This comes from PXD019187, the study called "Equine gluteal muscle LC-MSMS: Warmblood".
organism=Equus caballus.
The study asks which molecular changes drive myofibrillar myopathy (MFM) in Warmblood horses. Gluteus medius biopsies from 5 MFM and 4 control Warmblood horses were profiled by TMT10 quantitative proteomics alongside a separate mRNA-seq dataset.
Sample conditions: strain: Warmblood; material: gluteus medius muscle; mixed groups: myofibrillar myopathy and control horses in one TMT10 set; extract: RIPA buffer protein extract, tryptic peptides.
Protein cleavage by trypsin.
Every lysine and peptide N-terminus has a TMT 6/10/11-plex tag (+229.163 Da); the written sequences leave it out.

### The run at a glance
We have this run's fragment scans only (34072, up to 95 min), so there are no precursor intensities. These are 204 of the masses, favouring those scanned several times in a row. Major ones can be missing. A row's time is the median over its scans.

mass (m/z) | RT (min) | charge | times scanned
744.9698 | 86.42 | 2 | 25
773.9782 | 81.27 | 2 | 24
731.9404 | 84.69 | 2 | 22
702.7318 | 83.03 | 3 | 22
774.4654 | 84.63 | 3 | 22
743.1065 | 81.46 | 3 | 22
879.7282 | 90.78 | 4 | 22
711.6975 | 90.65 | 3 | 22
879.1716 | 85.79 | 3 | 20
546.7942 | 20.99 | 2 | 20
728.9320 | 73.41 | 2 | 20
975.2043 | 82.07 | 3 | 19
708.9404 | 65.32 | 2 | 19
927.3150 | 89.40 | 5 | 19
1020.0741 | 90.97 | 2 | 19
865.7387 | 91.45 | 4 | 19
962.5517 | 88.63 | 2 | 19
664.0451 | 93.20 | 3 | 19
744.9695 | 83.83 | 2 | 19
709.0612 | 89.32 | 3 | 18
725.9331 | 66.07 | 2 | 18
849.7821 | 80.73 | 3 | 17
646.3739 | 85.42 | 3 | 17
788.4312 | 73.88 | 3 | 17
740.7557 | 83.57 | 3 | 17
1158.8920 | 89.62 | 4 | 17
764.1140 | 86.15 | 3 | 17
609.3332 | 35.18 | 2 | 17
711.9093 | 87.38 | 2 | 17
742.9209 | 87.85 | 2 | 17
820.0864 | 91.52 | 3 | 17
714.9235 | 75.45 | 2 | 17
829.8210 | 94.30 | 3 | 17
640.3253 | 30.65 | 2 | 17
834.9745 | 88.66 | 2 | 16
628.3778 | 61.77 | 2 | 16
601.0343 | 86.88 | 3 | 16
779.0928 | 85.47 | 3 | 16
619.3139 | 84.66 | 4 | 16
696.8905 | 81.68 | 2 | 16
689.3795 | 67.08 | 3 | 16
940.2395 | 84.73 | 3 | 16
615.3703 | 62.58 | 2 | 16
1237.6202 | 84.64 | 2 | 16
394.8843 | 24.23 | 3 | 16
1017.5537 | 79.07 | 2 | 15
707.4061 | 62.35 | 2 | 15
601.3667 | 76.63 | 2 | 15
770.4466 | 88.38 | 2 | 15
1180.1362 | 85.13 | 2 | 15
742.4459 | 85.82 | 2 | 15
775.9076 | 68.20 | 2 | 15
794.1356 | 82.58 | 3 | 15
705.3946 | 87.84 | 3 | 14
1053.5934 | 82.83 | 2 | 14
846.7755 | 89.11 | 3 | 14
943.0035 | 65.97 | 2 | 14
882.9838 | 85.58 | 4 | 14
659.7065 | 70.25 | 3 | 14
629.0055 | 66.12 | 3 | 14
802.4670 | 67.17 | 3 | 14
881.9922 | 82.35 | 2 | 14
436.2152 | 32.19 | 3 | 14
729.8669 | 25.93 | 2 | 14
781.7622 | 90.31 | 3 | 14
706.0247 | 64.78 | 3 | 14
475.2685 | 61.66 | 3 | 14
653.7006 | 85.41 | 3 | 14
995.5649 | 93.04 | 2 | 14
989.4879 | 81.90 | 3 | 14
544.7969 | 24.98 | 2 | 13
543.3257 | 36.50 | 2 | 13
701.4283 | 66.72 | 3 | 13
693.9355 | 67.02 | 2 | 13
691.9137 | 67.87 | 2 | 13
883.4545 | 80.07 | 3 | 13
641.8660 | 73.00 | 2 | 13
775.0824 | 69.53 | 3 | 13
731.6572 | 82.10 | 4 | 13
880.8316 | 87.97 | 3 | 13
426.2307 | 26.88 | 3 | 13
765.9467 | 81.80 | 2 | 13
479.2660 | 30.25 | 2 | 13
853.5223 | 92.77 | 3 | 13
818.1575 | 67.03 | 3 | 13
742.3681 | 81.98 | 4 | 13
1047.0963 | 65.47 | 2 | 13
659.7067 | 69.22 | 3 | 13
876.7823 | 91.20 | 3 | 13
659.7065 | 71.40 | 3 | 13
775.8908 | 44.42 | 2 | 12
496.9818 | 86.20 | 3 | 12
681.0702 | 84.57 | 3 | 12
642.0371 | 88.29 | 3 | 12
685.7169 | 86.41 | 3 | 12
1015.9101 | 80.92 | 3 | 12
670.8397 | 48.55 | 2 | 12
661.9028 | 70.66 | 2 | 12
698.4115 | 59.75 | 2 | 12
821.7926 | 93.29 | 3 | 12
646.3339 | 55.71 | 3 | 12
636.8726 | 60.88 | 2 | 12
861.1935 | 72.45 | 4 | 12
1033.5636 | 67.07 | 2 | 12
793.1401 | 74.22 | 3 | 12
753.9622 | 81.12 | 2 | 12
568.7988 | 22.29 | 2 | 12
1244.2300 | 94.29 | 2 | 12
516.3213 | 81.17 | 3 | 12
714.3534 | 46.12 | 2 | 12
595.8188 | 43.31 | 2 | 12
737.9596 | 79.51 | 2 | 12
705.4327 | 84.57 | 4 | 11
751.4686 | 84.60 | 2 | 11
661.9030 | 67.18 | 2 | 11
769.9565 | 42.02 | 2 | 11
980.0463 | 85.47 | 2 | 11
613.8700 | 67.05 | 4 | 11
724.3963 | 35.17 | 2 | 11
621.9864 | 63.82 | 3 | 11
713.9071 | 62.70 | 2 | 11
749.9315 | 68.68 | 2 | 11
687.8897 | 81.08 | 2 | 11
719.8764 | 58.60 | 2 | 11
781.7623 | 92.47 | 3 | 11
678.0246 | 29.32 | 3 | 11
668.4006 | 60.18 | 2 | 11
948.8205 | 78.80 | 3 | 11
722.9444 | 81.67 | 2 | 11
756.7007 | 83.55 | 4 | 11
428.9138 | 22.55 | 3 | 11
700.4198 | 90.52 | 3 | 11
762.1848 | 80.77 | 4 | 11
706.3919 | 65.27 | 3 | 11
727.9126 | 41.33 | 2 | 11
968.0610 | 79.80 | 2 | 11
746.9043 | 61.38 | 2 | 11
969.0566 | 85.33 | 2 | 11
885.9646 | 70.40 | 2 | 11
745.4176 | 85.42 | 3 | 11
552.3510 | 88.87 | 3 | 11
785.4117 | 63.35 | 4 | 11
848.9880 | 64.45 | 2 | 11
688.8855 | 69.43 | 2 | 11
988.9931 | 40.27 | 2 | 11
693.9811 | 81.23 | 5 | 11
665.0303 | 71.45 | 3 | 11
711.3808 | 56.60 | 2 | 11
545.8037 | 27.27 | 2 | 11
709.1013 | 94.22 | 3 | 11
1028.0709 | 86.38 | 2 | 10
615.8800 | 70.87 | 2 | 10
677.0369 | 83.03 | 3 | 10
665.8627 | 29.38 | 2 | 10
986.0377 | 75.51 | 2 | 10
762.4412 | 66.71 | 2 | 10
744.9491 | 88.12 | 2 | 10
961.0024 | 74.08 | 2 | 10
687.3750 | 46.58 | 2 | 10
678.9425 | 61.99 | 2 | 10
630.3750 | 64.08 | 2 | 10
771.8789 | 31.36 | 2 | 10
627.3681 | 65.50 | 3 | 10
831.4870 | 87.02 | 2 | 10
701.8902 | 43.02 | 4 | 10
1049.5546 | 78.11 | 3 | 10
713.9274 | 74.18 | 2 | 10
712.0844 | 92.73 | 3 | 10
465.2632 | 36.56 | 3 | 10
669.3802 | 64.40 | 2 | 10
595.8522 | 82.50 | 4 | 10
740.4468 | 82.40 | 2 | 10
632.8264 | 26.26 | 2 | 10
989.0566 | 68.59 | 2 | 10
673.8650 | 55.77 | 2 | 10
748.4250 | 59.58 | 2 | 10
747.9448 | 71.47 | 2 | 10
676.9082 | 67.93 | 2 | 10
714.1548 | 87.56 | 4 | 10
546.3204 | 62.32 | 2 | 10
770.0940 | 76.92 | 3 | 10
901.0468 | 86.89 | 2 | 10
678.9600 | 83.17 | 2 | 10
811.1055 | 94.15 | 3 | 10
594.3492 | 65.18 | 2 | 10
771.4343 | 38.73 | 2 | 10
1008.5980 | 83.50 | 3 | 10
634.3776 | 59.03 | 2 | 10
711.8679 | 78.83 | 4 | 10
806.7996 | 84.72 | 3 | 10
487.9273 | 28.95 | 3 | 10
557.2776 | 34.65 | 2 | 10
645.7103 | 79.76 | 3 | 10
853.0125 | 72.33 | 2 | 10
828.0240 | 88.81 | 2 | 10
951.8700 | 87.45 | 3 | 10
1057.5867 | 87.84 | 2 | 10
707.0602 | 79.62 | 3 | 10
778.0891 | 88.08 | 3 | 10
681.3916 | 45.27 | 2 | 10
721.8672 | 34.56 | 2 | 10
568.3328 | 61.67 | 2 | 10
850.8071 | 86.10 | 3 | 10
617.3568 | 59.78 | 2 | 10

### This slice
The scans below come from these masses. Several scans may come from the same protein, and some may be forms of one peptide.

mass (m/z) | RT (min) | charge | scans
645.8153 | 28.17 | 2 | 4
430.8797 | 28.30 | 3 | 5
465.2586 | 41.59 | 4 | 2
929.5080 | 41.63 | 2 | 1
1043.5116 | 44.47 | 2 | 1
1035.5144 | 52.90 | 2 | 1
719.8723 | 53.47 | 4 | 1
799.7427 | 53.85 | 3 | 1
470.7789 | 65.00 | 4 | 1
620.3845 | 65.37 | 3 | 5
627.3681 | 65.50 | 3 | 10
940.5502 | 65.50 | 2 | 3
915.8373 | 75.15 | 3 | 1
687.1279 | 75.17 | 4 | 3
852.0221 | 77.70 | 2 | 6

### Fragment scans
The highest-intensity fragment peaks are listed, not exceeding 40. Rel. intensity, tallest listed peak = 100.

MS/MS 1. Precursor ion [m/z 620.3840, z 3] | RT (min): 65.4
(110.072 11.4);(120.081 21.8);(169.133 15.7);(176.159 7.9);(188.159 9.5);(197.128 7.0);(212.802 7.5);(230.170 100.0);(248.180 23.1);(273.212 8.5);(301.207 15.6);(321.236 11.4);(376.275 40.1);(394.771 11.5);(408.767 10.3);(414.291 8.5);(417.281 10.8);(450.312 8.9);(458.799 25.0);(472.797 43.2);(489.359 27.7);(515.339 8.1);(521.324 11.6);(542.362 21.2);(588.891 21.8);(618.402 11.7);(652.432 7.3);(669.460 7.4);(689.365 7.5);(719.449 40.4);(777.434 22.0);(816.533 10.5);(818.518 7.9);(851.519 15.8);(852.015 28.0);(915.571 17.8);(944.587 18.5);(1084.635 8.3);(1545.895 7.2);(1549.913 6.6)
Explained peaks: 120.081 [imm F] | 230.170 [tag ion] | 376.275 [y1] | 408.767 [b5++] | 472.797 [b6++] | 489.359 [y2] | 521.324 [b7++] | 618.402 [y3] | 652.432 [b4-NH3] | 669.460 [b4] | 719.449 [y4] | 816.533 [b5] | 818.518 [y5] | 915.571 [y6] | 944.587 [b6]
Sequence: RALVFQPVTELK (confidence 0.99)
Protein: ATP-dependent 6-phosphofructokinase, muscle type (PFKM, Q867C9)

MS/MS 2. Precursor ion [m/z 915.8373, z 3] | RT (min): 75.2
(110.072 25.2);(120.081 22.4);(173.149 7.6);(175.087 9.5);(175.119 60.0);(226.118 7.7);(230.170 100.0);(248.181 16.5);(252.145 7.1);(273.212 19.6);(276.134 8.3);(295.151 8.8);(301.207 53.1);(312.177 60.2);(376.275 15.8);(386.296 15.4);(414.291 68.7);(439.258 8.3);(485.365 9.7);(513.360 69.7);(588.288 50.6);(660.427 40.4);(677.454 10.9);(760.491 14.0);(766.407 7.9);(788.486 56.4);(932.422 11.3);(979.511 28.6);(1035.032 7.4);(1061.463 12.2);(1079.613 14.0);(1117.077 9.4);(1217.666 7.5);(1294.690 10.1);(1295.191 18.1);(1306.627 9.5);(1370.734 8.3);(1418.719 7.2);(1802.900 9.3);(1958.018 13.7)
Explained peaks: 110.072 [imm H] | 120.081 [imm F] | 175.119 [y1] | 226.118 [internal QP] | 230.170 [tag ion] | 273.212 [a1] | 276.134 [internal FQ] | 295.151 [y2-NH3] | 301.207 [b1] | 312.177 [y2] | 386.296 [a2] | 414.291 [b2] | 485.365 [a3] | 513.360 [b3] | 588.288 [y4] | 660.427 [b4] | 760.491 [a5] | 766.407 [y10++] | 788.486 [b5] | 932.422 [y7] | 979.511 [y14++] | 1035.032 [y15-NH3++] | 1061.463 [y8] | 1079.613 [b15++] | 1117.077 [y16++] | 1217.666 [b17++] | 1418.719 [y9] | 1958.018 [y14]
Sequence: ALVFQPVTELKEQTDFEHR (confidence 0.99)
Protein: ATP-dependent 6-phosphofructokinase, muscle type (PFKM, Q867C9)

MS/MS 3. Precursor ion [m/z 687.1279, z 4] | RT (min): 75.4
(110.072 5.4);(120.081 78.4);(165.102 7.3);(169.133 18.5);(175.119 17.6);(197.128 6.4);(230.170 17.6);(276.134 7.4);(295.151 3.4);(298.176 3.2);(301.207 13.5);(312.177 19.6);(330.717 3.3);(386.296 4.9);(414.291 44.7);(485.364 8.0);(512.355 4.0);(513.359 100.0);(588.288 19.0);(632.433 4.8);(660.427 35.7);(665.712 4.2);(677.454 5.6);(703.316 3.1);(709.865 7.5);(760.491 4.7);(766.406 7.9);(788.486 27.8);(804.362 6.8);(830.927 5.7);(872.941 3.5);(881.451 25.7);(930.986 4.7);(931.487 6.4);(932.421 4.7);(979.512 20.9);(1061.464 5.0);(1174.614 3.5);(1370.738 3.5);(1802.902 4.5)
Same neutral mass as scan 2, at another charge and at about the same time. Shared peaks include that scan's b5, y1, y2, y4, y7, y8, y10++ and y14++.
Explained peaks: 110.072 [imm H] | 120.081 [imm F] | 169.133 [internal PV-CO] | 175.119 [y1] | 197.128 [internal PV] | 230.170 [tag ion] | 276.134 [internal FQ] | 295.151 [y2-NH3] | 298.176 [internal PVT] | 301.207 [b1] | 312.177 [y2] | 386.296 [a2] | 414.291 [b2] | 485.364 [a3] | 513.359 [b3] | 588.288 [y4] | 632.433 [a4] | 660.427 [b4] | 703.316 [y5] | 709.865 [y9++] | 760.491 [a5] | 766.406 [y10++] | 788.486 [b5] | 804.362 [y6] | 830.927 [y11++] | 872.941 [y12-NH3++] | 881.451 [y12++] | 930.986 [y13++] | 931.487 [y13++ 13C] | 932.421 [y7] | 979.512 [y14++] | 1061.464 [y8]
Sequence: ALVFQPVTELKEQTDFEHR (confidence 0.99)
Protein: ATP-dependent 6-phosphofructokinase, muscle type (PFKM, Q867C9)

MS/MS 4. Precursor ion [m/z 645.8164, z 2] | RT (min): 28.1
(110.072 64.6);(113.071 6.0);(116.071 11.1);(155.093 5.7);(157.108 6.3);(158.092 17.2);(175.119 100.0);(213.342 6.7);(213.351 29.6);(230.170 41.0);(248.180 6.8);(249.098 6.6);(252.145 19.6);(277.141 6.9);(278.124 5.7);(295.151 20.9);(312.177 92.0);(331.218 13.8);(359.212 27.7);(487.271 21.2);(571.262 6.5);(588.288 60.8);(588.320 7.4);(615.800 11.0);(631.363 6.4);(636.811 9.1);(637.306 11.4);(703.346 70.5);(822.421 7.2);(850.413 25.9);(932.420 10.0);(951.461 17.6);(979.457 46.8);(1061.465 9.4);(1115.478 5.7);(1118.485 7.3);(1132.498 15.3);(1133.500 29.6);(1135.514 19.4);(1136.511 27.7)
Compared with scan 3, this peptide measures about 1454.86 Da lighter. The peaks in common include scan 3's y1, y2, y4 and y7.
Explained peaks: 110.072 [imm H] | 157.108 [y1-H2O] | 158.092 [y1-NH3] | 175.119 [y1] | 230.170 [tag ion] | 295.151 [y2-NH3] | 312.177 [y2] | 331.218 [a1] | 359.212 [b1] | 487.271 [b2] | 571.262 [y4-NH3] | 588.288 [y4] | 588.320 [b3] | 636.811 [precursor-H2O++] | 637.306 [precursor-NH3++] | 703.346 [b4] | 822.421 [a5] | 850.413 [b5] | 932.420 [y7] | 951.461 [a6] | 979.457 [b6]
Sequence: EQTDFEHR (confidence 0.99)
Protein: ATP-dependent 6-phosphofructokinase, muscle type (PFKM, Q867C9)

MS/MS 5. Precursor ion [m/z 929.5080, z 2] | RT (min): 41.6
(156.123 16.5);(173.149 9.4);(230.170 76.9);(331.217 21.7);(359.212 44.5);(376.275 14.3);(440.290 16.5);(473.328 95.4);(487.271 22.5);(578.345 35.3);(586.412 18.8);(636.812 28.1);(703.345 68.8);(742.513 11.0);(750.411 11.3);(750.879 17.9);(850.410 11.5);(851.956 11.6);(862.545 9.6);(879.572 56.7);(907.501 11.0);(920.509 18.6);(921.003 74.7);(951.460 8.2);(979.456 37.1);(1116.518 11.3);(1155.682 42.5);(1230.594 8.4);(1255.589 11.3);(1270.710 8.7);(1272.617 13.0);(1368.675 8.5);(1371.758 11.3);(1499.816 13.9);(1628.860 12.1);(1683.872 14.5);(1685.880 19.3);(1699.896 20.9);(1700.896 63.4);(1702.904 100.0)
Compared with scan 4, this peptide measures about 567.38 Da heavier. Shared peaks include that scan's b1, b2, b4, b5 and b6. Moved by the same mass: scan 4's y1 to 742.513 (y4 here), y2 to 879.572 (y5 here), y4 to 1155.682 (y7 here), y7 to 1499.816 (y10 here).
Explained peaks: 230.170 [tag ion] | 331.217 [a1] | 359.212 [b1] | 376.275 [y1] | 440.290 [y5++] | 473.328 [y2] | 487.271 [b2] | 578.345 [y7++] | 586.412 [y3] | 636.812 [b8++] | 703.345 [b4] | 742.513 [y4] | 750.411 [y10++] | 850.410 [b5] | 862.545 [y5-NH3] | 879.572 [y5] | 920.509 [precursor-H2O++] | 921.003 [precursor-NH3++] | 951.460 [a6] | 979.456 [b6] | 1116.518 [b7] | 1155.682 [y7] | 1255.589 [b8-NH3] | 1270.710 [y8] | 1272.617 [b8] | 1368.675 [b9-NH3] | 1371.758 [y9] | 1499.816 [y10]
Sequence: EQTDFEHRIPK (confidence 0.99)
Protein: ATP-dependent 6-phosphofructokinase, muscle type (PFKM, Q867C9)

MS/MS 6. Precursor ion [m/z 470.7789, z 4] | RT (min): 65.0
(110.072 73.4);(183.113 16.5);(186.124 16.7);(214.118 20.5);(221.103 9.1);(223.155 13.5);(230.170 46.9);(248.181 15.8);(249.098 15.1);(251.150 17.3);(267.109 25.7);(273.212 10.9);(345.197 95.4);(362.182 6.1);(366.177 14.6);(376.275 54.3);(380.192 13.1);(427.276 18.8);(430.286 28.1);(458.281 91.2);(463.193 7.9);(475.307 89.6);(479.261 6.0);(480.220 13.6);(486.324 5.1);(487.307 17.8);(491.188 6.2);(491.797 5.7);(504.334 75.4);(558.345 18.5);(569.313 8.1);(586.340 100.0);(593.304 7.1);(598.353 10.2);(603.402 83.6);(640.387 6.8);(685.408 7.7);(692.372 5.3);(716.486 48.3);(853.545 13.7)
Explained peaks: 110.072 [imm H] | 186.124 [internal VN-CO] | 214.118 [internal VN] | 223.155 [internal HL-CO] | 230.170 [tag ion] | 249.098 [internal EH-H2O] | 251.150 [internal HL] | 267.109 [internal EH] | 345.197 [b1] | 362.182 [internal EHL-H2O] | 366.177 [internal VEH] | 376.275 [y1] | 380.192 [internal EHL] | 427.276 [y5++] | 430.286 [a2] | 458.281 [b2] | 479.261 [internal VEHL] | 480.220 [internal NVEH] | 486.324 [y2-H2O] | 487.307 [y2-NH3] | 491.797 [y6++] | 504.334 [y2] | 558.345 [a3] | 569.313 [b3-NH3] | 586.340 [b3] | 598.353 [y8++] | 603.402 [y3] | 685.408 [b4] | 716.486 [y4] | 853.545 [y5]
Sequence: DLQVNVEHLVQK (confidence 0.99)
Protein: ATP-dependent 6-phosphofructokinase, muscle type (PFKM, Q867C9)

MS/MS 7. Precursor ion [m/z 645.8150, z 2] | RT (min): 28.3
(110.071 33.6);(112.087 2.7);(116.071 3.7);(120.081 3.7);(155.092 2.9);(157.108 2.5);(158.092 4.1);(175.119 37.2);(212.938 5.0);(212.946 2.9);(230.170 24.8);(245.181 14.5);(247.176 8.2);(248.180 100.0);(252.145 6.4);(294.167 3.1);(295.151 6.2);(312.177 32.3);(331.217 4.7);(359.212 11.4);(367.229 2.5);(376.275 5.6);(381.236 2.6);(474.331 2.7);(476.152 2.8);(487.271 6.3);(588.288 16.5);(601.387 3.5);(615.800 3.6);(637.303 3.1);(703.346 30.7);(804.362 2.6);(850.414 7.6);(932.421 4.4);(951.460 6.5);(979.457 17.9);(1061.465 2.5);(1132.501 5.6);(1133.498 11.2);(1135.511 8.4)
Same precursor as scan 4 and at about the same time. Shared peaks include scan 4's b2, b4, b5, b6, y1, y2, y4 and y7.
Explained peaks: 110.071 [imm H] | 112.087 [imm R-NH3] | 120.081 [imm F] | 157.108 [y1-H2O] | 158.092 [y1-NH3] | 175.119 [y1] | 230.170 [tag ion] | 294.167 [y2-H2O] | 295.151 [y2-NH3] | 312.177 [y2] | 331.217 [a1] | 359.212 [b1] | 487.271 [b2] | 588.288 [y4] | 637.303 [precursor-NH3++] | 703.346 [b4] | 804.362 [y6] | 850.414 [b5] | 932.421 [y7] | 951.460 [a6] | 979.457 [b6]
Sequence: EQTDFEHR (confidence 0.99)
Protein: ATP-dependent 6-phosphofructokinase, muscle type (PFKM, Q867C9)

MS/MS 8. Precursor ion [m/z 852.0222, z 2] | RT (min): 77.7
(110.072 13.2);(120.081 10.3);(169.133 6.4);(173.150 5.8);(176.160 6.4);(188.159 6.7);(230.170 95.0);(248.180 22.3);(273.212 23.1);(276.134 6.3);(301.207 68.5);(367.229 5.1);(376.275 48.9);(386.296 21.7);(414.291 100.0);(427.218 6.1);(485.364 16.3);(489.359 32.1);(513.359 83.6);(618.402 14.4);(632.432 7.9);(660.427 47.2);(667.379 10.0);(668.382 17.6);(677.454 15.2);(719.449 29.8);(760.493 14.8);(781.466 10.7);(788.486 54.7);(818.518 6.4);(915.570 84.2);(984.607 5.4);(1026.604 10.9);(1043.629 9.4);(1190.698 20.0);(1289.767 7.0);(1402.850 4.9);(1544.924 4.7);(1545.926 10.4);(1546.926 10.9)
Relative to scan 1, this peptide measures about 156.10 Da lighter. The peaks in common include scan 1's y1, y2, y3, y4, y5 and y6. Shifted by that mass: that scan's b4 to 513.359 (b3 here), b5 to 660.427 (b4 here), b6 to 788.486 (b5 here).
Explained peaks: 120.081 [imm F] | 230.170 [tag ion] | 273.212 [a1] | 276.134 [internal FQ] | 301.207 [b1] | 376.275 [y1] | 386.296 [a2] | 414.291 [b2] | 427.218 [internal PVTE] | 485.364 [a3] | 489.359 [y2] | 513.359 [b3] | 618.402 [y3] | 632.432 [a4] | 660.427 [b4] | 719.449 [y4] | 760.493 [a5] | 788.486 [b5] | 818.518 [y5] | 915.570 [y6] | 984.607 [b7] | 1026.604 [y7-NH3] | 1043.629 [y7] | 1190.698 [y8] | 1289.767 [y9] | 1402.850 [y10]
Sequence: ALVFQPVTELK (confidence 0.99)
Protein: ATP-dependent 6-phosphofructokinase, muscle type (PFKM, Q867C9)

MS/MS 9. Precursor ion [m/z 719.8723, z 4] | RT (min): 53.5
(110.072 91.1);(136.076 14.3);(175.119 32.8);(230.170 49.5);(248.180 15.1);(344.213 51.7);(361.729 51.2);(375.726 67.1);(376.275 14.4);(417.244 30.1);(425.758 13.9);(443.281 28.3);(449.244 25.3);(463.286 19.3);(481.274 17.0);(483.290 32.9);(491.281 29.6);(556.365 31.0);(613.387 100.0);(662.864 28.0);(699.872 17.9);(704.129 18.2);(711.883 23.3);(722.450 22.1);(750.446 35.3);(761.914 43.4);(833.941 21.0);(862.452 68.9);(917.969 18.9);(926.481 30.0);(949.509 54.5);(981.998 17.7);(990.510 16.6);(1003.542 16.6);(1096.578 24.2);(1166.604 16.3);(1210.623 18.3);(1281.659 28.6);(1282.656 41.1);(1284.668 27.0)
Explained peaks: 110.072 [imm H] | 230.170 [tag ion] | 344.213 [b1] | 375.726 [b5++] | 376.275 [y1] | 443.281 [b2] | 449.244 [b6++] | 483.290 [y6++] | 556.365 [b3] | 613.387 [b4] | 662.864 [y9++] | 722.450 [a5] | 750.446 [b5] | 761.914 [y11++] | 833.941 [y13++] | 862.452 [y14++] | 917.969 [y15-NH3++] | 926.481 [y15++] | 981.998 [y16-NH3++] | 990.510 [y16++] | 1210.623 [b9]
Sequence: NVLGHM(ox)QQGGSPTPFDRNFATK (confidence 0.99)
Protein: ATP-dependent 6-phosphofructokinase, muscle type (PFKM, Q867C9)
Probable second peptide in the scan: NFPSQTVYVR [z=2] - 175.119 [y1] | 491.281 [b2] | 949.509 [y8] | 1003.542 [b7] | 1096.578 [y9] | 1166.604 [b8]

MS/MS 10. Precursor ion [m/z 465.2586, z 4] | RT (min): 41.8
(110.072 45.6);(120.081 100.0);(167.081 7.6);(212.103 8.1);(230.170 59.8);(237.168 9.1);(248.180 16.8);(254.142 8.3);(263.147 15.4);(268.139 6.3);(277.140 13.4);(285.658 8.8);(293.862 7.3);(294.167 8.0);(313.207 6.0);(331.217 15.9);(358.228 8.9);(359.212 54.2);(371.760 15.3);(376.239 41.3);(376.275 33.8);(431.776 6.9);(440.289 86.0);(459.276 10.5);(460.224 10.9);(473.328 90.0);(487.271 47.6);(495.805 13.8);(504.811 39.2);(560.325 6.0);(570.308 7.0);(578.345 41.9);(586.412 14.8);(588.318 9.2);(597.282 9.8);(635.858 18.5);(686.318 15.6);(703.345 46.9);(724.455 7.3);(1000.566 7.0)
The same neutral mass as scan 5, in a different charge state and at about the same time. Recurring here: that scan's b1, b2, b4, y1, y2, y3, y5++ and y7++.
Explained peaks: 110.072 [imm H] | 120.081 [imm F] | 230.170 [tag ion] | 237.168 [y2++] | 293.862 [y5+++] | 294.167 [internal HR] | 331.217 [a1] | 359.212 [b1] | 371.760 [y4++] | 376.275 [y1] | 431.776 [y5-NH3++] | 440.289 [y5++] | 459.276 [a2] | 473.328 [y2] | 487.271 [b2] | 495.805 [y6-H2O++] | 504.811 [y6++] | 560.325 [a3] | 570.308 [b3-H2O] | 578.345 [y7++] | 586.412 [y3] | 588.318 [b3] | 635.858 [y8++] | 686.318 [b4-NH3] | 703.345 [b4]
Sequence: EQTDFEHRIPK (confidence 0.99)
Protein: ATP-dependent 6-phosphofructokinase, muscle type (PFKM, Q867C9)

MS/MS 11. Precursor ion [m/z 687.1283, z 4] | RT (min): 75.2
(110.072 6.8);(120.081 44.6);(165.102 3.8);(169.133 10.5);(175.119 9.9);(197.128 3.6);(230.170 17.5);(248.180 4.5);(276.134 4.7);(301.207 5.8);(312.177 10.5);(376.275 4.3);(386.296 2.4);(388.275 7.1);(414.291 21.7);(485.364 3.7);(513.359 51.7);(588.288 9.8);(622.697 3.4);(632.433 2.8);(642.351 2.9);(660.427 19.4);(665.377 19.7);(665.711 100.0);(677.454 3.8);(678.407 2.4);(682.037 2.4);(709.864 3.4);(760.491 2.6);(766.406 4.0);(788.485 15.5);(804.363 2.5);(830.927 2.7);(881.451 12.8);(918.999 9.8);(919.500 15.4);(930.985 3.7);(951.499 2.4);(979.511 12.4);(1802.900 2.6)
Same precursor as scan 3 and at about the same time. Recurring here: that scan's y4, y6, y9++, y10++, y11++, y12++, y13++ and y14++.
Explained peaks: 110.072 [imm H] | 120.081 [imm F] | 169.133 [internal PV-CO] | 175.119 [y1] | 197.128 [internal PV] | 230.170 [tag ion] | 276.134 [internal FQ] | 301.207 [b1] | 312.177 [y2] | 386.296 [a2] | 414.291 [b2] | 485.364 [a3] | 513.359 [b3] | 588.288 [y4] | 632.433 [a4] | 660.427 [b4] | 709.864 [y9++] | 760.491 [a5] | 766.406 [y10++] | 788.485 [b5] | 804.363 [y6] | 830.927 [y11++] | 881.451 [y12++] | 930.985 [y13++] | 979.511 [y14++]
Sequence: ALVFQPVTELKEQTDFEHR (confidence 0.99)
Protein: ATP-dependent 6-phosphofructokinase, muscle type (PFKM, Q867C9)

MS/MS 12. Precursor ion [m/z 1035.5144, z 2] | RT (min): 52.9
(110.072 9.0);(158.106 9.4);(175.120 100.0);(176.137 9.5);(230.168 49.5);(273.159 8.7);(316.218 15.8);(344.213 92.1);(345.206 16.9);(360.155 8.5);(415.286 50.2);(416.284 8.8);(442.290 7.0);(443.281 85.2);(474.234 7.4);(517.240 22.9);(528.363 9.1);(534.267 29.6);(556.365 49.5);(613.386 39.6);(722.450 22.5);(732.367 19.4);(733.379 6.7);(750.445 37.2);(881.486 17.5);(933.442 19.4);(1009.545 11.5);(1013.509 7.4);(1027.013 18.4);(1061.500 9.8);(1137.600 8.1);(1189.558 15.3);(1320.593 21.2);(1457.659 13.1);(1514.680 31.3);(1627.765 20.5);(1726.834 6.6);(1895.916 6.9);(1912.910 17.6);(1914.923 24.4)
Against scan 9, the neutral mass is about 806.45 Da lighter. Recurring here: scan 9's b1, b2, b3, b4 and b5.
Explained peaks: 110.072 [imm H] | 175.120 [y1] | 230.168 [tag ion] | 316.218 [a1] | 344.213 [b1] | 360.155 [internal PFD] | 415.286 [a2] | 443.281 [b2] | 517.240 [y4-NH3] | 534.267 [y4] | 556.365 [b3] | 613.386 [b4] | 722.450 [a5] | 732.367 [y6] | 750.445 [b5] | 881.486 [b6] | 933.442 [y9] | 1009.545 [b7] | 1027.013 [precursor-NH3++] | 1061.500 [y10] | 1137.600 [b8] | 1189.558 [y11] | 1320.593 [y12] | 1457.659 [y13] | 1514.680 [y14] | 1627.765 [y15] | 1726.834 [y16] | 1895.916 [b16]
Sequence: NVLGHMQQGGSPTPFDR (confidence 0.99)
Protein: ATP-dependent 6-phosphofructokinase, muscle type (PFKM, Q867C9)

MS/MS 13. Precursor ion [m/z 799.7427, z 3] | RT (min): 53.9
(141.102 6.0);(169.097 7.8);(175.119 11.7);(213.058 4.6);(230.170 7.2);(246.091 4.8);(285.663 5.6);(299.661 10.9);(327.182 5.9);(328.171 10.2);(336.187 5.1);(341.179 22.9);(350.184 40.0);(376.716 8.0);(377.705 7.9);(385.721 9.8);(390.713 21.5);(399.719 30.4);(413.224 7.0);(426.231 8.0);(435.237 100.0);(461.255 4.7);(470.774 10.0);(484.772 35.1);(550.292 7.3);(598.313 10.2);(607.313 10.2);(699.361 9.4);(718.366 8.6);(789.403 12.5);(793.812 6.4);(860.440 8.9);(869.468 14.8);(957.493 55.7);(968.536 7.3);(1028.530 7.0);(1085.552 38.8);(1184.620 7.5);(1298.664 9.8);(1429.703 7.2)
Explained peaks: 141.102 [internal AP-CO] | 169.097 [internal AP] | 175.119 [y1] | 230.170 [tag ion] | 246.091 [internal MN] | 299.661 [b4++] | 341.179 [b5-H2O++] | 350.184 [b5++] | 390.713 [b6-H2O++] | 399.719 [b6++] | 426.231 [b7-H2O++] | 435.237 [b7++] | 461.255 [b3] | 484.772 [b8++] | 550.292 [b9++] | 598.313 [b4] | 607.313 [b10++] | 699.361 [b5] | 718.366 [y7] | 789.403 [y8] | 860.440 [y9] | 869.468 [b7] | 957.493 [y10] | 968.536 [b8] | 1028.530 [y11] | 1085.552 [y12] | 1184.620 [y13] | 1298.664 [y14] | 1429.703 [y15]
Sequence: SGSHTVAVMNVGAPAAGMNAAVR (confidence 0.99)
Protein: ATP-dependent 6-phosphofructokinase, muscle type (PFKM, Q867C9)

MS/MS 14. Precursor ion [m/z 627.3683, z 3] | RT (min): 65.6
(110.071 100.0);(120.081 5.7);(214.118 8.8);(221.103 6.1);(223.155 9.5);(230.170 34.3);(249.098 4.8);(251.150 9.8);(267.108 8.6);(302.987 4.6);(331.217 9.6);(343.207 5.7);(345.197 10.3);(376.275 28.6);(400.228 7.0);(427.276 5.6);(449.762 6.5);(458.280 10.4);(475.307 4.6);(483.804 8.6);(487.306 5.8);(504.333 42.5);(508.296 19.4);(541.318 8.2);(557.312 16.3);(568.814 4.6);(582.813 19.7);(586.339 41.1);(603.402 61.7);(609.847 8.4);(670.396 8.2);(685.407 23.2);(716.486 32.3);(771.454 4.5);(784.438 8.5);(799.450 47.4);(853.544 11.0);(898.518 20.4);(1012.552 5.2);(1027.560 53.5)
Same neutral mass as scan 6, in a different charge state. Recurring here: scan 6's b3, b4, y1, y2, y3, y4, y5 and y5++.
Explained peaks: 110.071 [imm H] | 214.118 [internal VN] | 223.155 [internal HL-CO] | 230.170 [tag ion] | 249.098 [internal EH-H2O] | 251.150 [internal HL] | 267.108 [internal EH] | 345.197 [b1] | 376.275 [y1] | 427.276 [y5++] | 458.280 [b2] | 487.306 [y2-NH3] | 504.333 [y2] | 582.813 [b8++] | 586.339 [b3] | 603.402 [y3] | 685.407 [b4] | 716.486 [y4] | 771.454 [a5] | 799.450 [b5] | 853.544 [y5] | 898.518 [b6] | 1027.560 [b7]
Sequence: DLQVNVEHLVQK (confidence 0.99)
Protein: ATP-dependent 6-phosphofructokinase, muscle type (PFKM, Q867C9)

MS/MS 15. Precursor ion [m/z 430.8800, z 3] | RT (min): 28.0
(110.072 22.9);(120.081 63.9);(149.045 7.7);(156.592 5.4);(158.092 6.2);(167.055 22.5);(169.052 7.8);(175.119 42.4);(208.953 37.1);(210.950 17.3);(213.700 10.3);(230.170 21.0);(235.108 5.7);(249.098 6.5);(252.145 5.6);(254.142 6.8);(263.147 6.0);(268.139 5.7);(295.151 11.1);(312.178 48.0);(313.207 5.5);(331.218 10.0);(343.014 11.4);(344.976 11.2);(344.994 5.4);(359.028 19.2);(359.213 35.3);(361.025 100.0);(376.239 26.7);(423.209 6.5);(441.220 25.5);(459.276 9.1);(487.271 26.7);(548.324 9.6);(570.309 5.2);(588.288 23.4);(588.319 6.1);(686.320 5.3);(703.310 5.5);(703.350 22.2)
Same neutral mass as scan 4, in a different charge state and at about the same time. Recurring here: scan 4's b1, b2, b3, b4, y1, y2 and y4.
Explained peaks: 110.072 [imm H] | 120.081 [imm F] | 156.592 [y2++] | 158.092 [y1-NH3] | 175.119 [y1] | 230.170 [tag ion] | 235.108 [y5+++] | 295.151 [y2-NH3] | 312.178 [y2] | 331.218 [a1] | 359.213 [b1] | 423.209 [y3-H2O] | 441.220 [y3] | 459.276 [a2] | 487.271 [b2] | 570.309 [b3-H2O] | 588.288 [y4] | 588.319 [b3] | 686.320 [b4-NH3] | 703.310 [y5] | 703.350 [b4]
Sequence: EQTDFEHR (confidence 0.99)
Protein: ATP-dependent 6-phosphofructokinase, muscle type (PFKM, Q867C9)

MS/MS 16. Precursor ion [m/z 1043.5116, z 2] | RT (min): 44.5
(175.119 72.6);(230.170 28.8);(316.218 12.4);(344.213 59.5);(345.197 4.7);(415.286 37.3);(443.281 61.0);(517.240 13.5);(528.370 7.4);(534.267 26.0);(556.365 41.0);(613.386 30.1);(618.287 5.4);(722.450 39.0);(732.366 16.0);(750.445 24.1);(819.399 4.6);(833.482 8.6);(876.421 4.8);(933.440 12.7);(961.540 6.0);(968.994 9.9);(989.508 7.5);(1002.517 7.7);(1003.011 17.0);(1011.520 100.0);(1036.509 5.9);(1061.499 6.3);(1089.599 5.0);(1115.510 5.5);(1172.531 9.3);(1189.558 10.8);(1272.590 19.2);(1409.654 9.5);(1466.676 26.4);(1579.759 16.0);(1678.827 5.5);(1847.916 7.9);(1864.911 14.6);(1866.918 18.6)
Against scan 12, the neutral mass is about 15.99 Da heavier. Shared peaks include that scan's b4, b5, y1, y4, y6, y9, y10 and y11.
Explained peaks: 175.119 [y1] | 230.170 [tag ion] | 316.218 [a1] | 344.213 [b1] | 415.286 [a2] | 443.281 [b2] | 517.240 [y4-NH3] | 528.370 [a3] | 534.267 [y4] | 556.365 [b3] | 613.386 [b4] | 618.287 [y5-NH3] | 722.450 [a5] | 732.366 [y6] | 750.445 [b5] | 819.399 [y7] | 833.482 [b6-CH4SO] | 876.421 [y8] | 933.440 [y9] | 961.540 [b7-CH4SO] | 1011.520 [precursor-CH4SO++] | 1061.499 [y10] | 1089.599 [b8-CH4SO] | 1172.531 [y11-NH3] | 1189.558 [y11] | 1272.590 [y12-CH4SO] | 1409.654 [y13-CH4SO] | 1466.676 [y14-CH4SO] | 1579.759 [y15-CH4SO] | 1678.827 [y16-CH4SO] | 1847.916 [b16-CH4SO]
Sequence: NVLGHM(ox)QQGGSPTPFDR (confidence 0.99)
Protein: ATP-dependent 6-phosphofructokinase, muscle type (PFKM, Q867C9)

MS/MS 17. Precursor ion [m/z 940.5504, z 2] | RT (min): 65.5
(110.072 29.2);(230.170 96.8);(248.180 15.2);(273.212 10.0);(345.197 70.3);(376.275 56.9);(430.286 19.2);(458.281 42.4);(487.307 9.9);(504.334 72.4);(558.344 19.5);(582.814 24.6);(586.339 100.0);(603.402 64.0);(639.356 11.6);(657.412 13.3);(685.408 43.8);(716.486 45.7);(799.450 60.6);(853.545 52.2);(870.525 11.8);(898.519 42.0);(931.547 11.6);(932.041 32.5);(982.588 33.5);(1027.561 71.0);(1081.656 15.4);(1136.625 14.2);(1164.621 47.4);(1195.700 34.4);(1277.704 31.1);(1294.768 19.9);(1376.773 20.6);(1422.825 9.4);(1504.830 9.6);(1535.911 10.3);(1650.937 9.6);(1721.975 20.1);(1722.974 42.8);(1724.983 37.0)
Same neutral mass as scan 6, in a different charge state. The peaks in common include scan 6's b2, b3, b4, y1, y2, y3, y4 and y5.
Explained peaks: 110.072 [imm H] | 230.170 [tag ion] | 345.197 [b1] | 376.275 [y1] | 430.286 [a2] | 458.281 [b2] | 487.307 [y2-NH3] | 504.334 [y2] | 558.344 [a3] | 582.814 [b8++] | 586.339 [b3] | 603.402 [y3] | 639.356 [b9++] | 657.412 [a4] | 685.408 [b4] | 716.486 [y4] | 799.450 [b5] | 853.545 [y5] | 870.525 [a6] | 898.519 [b6] | 931.547 [precursor-H2O++] | 932.041 [precursor-NH3++] | 982.588 [y6] | 1027.561 [b7] | 1081.656 [y7] | 1136.625 [a8] | 1164.621 [b8] | 1195.700 [y8] | 1277.704 [b9] | 1294.768 [y9] | 1376.773 [b10] | 1422.825 [y10] | 1504.830 [b11] | 1535.911 [y11]
Sequence: DLQVNVEHLVQK (confidence 0.99)
Protein: ATP-dependent 6-phosphofructokinase, muscle type (PFKM, Q867C9)

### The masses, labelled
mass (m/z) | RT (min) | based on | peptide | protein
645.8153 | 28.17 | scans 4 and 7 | EQTDFEHR | PFKM
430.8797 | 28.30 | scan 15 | EQTDFEHR | PFKM
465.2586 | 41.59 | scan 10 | EQTDFEHRIPK | PFKM
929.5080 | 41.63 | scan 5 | EQTDFEHRIPK | PFKM
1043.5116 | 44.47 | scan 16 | NVLGHM(ox)QQGGSPTPFDR | PFKM
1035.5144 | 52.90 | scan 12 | NVLGHMQQGGSPTPFDR | PFKM
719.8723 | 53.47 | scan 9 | NVLGHM(ox)QQGGSPTPFDRNFATK | PFKM
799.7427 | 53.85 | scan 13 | SGSHTVAVMNVGAPAAGMNAAVR | PFKM
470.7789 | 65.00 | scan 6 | DLQVNVEHLVQK | PFKM
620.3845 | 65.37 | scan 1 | RALVFQPVTELK | PFKM
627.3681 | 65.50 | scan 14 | DLQVNVEHLVQK | PFKM
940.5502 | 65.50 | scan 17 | DLQVNVEHLVQK | PFKM
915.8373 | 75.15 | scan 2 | ALVFQPVTELKEQTDFEHR | PFKM
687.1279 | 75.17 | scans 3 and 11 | ALVFQPVTELKEQTDFEHR | PFKM
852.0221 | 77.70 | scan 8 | ALVFQPVTELK | PFKM

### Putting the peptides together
- Scans 1, 2, 3, 4, 5, 6, 7, 8, 9, 10, 11, 12, 13, 14, 15, 16 and 17: 9 peptides of ATP-dependent 6-phosphofructokinase, muscle type (PFKM, Q867C9). These scans cover residues 398-420, 604-615, 657-678 and 716-738 of its 780 residues.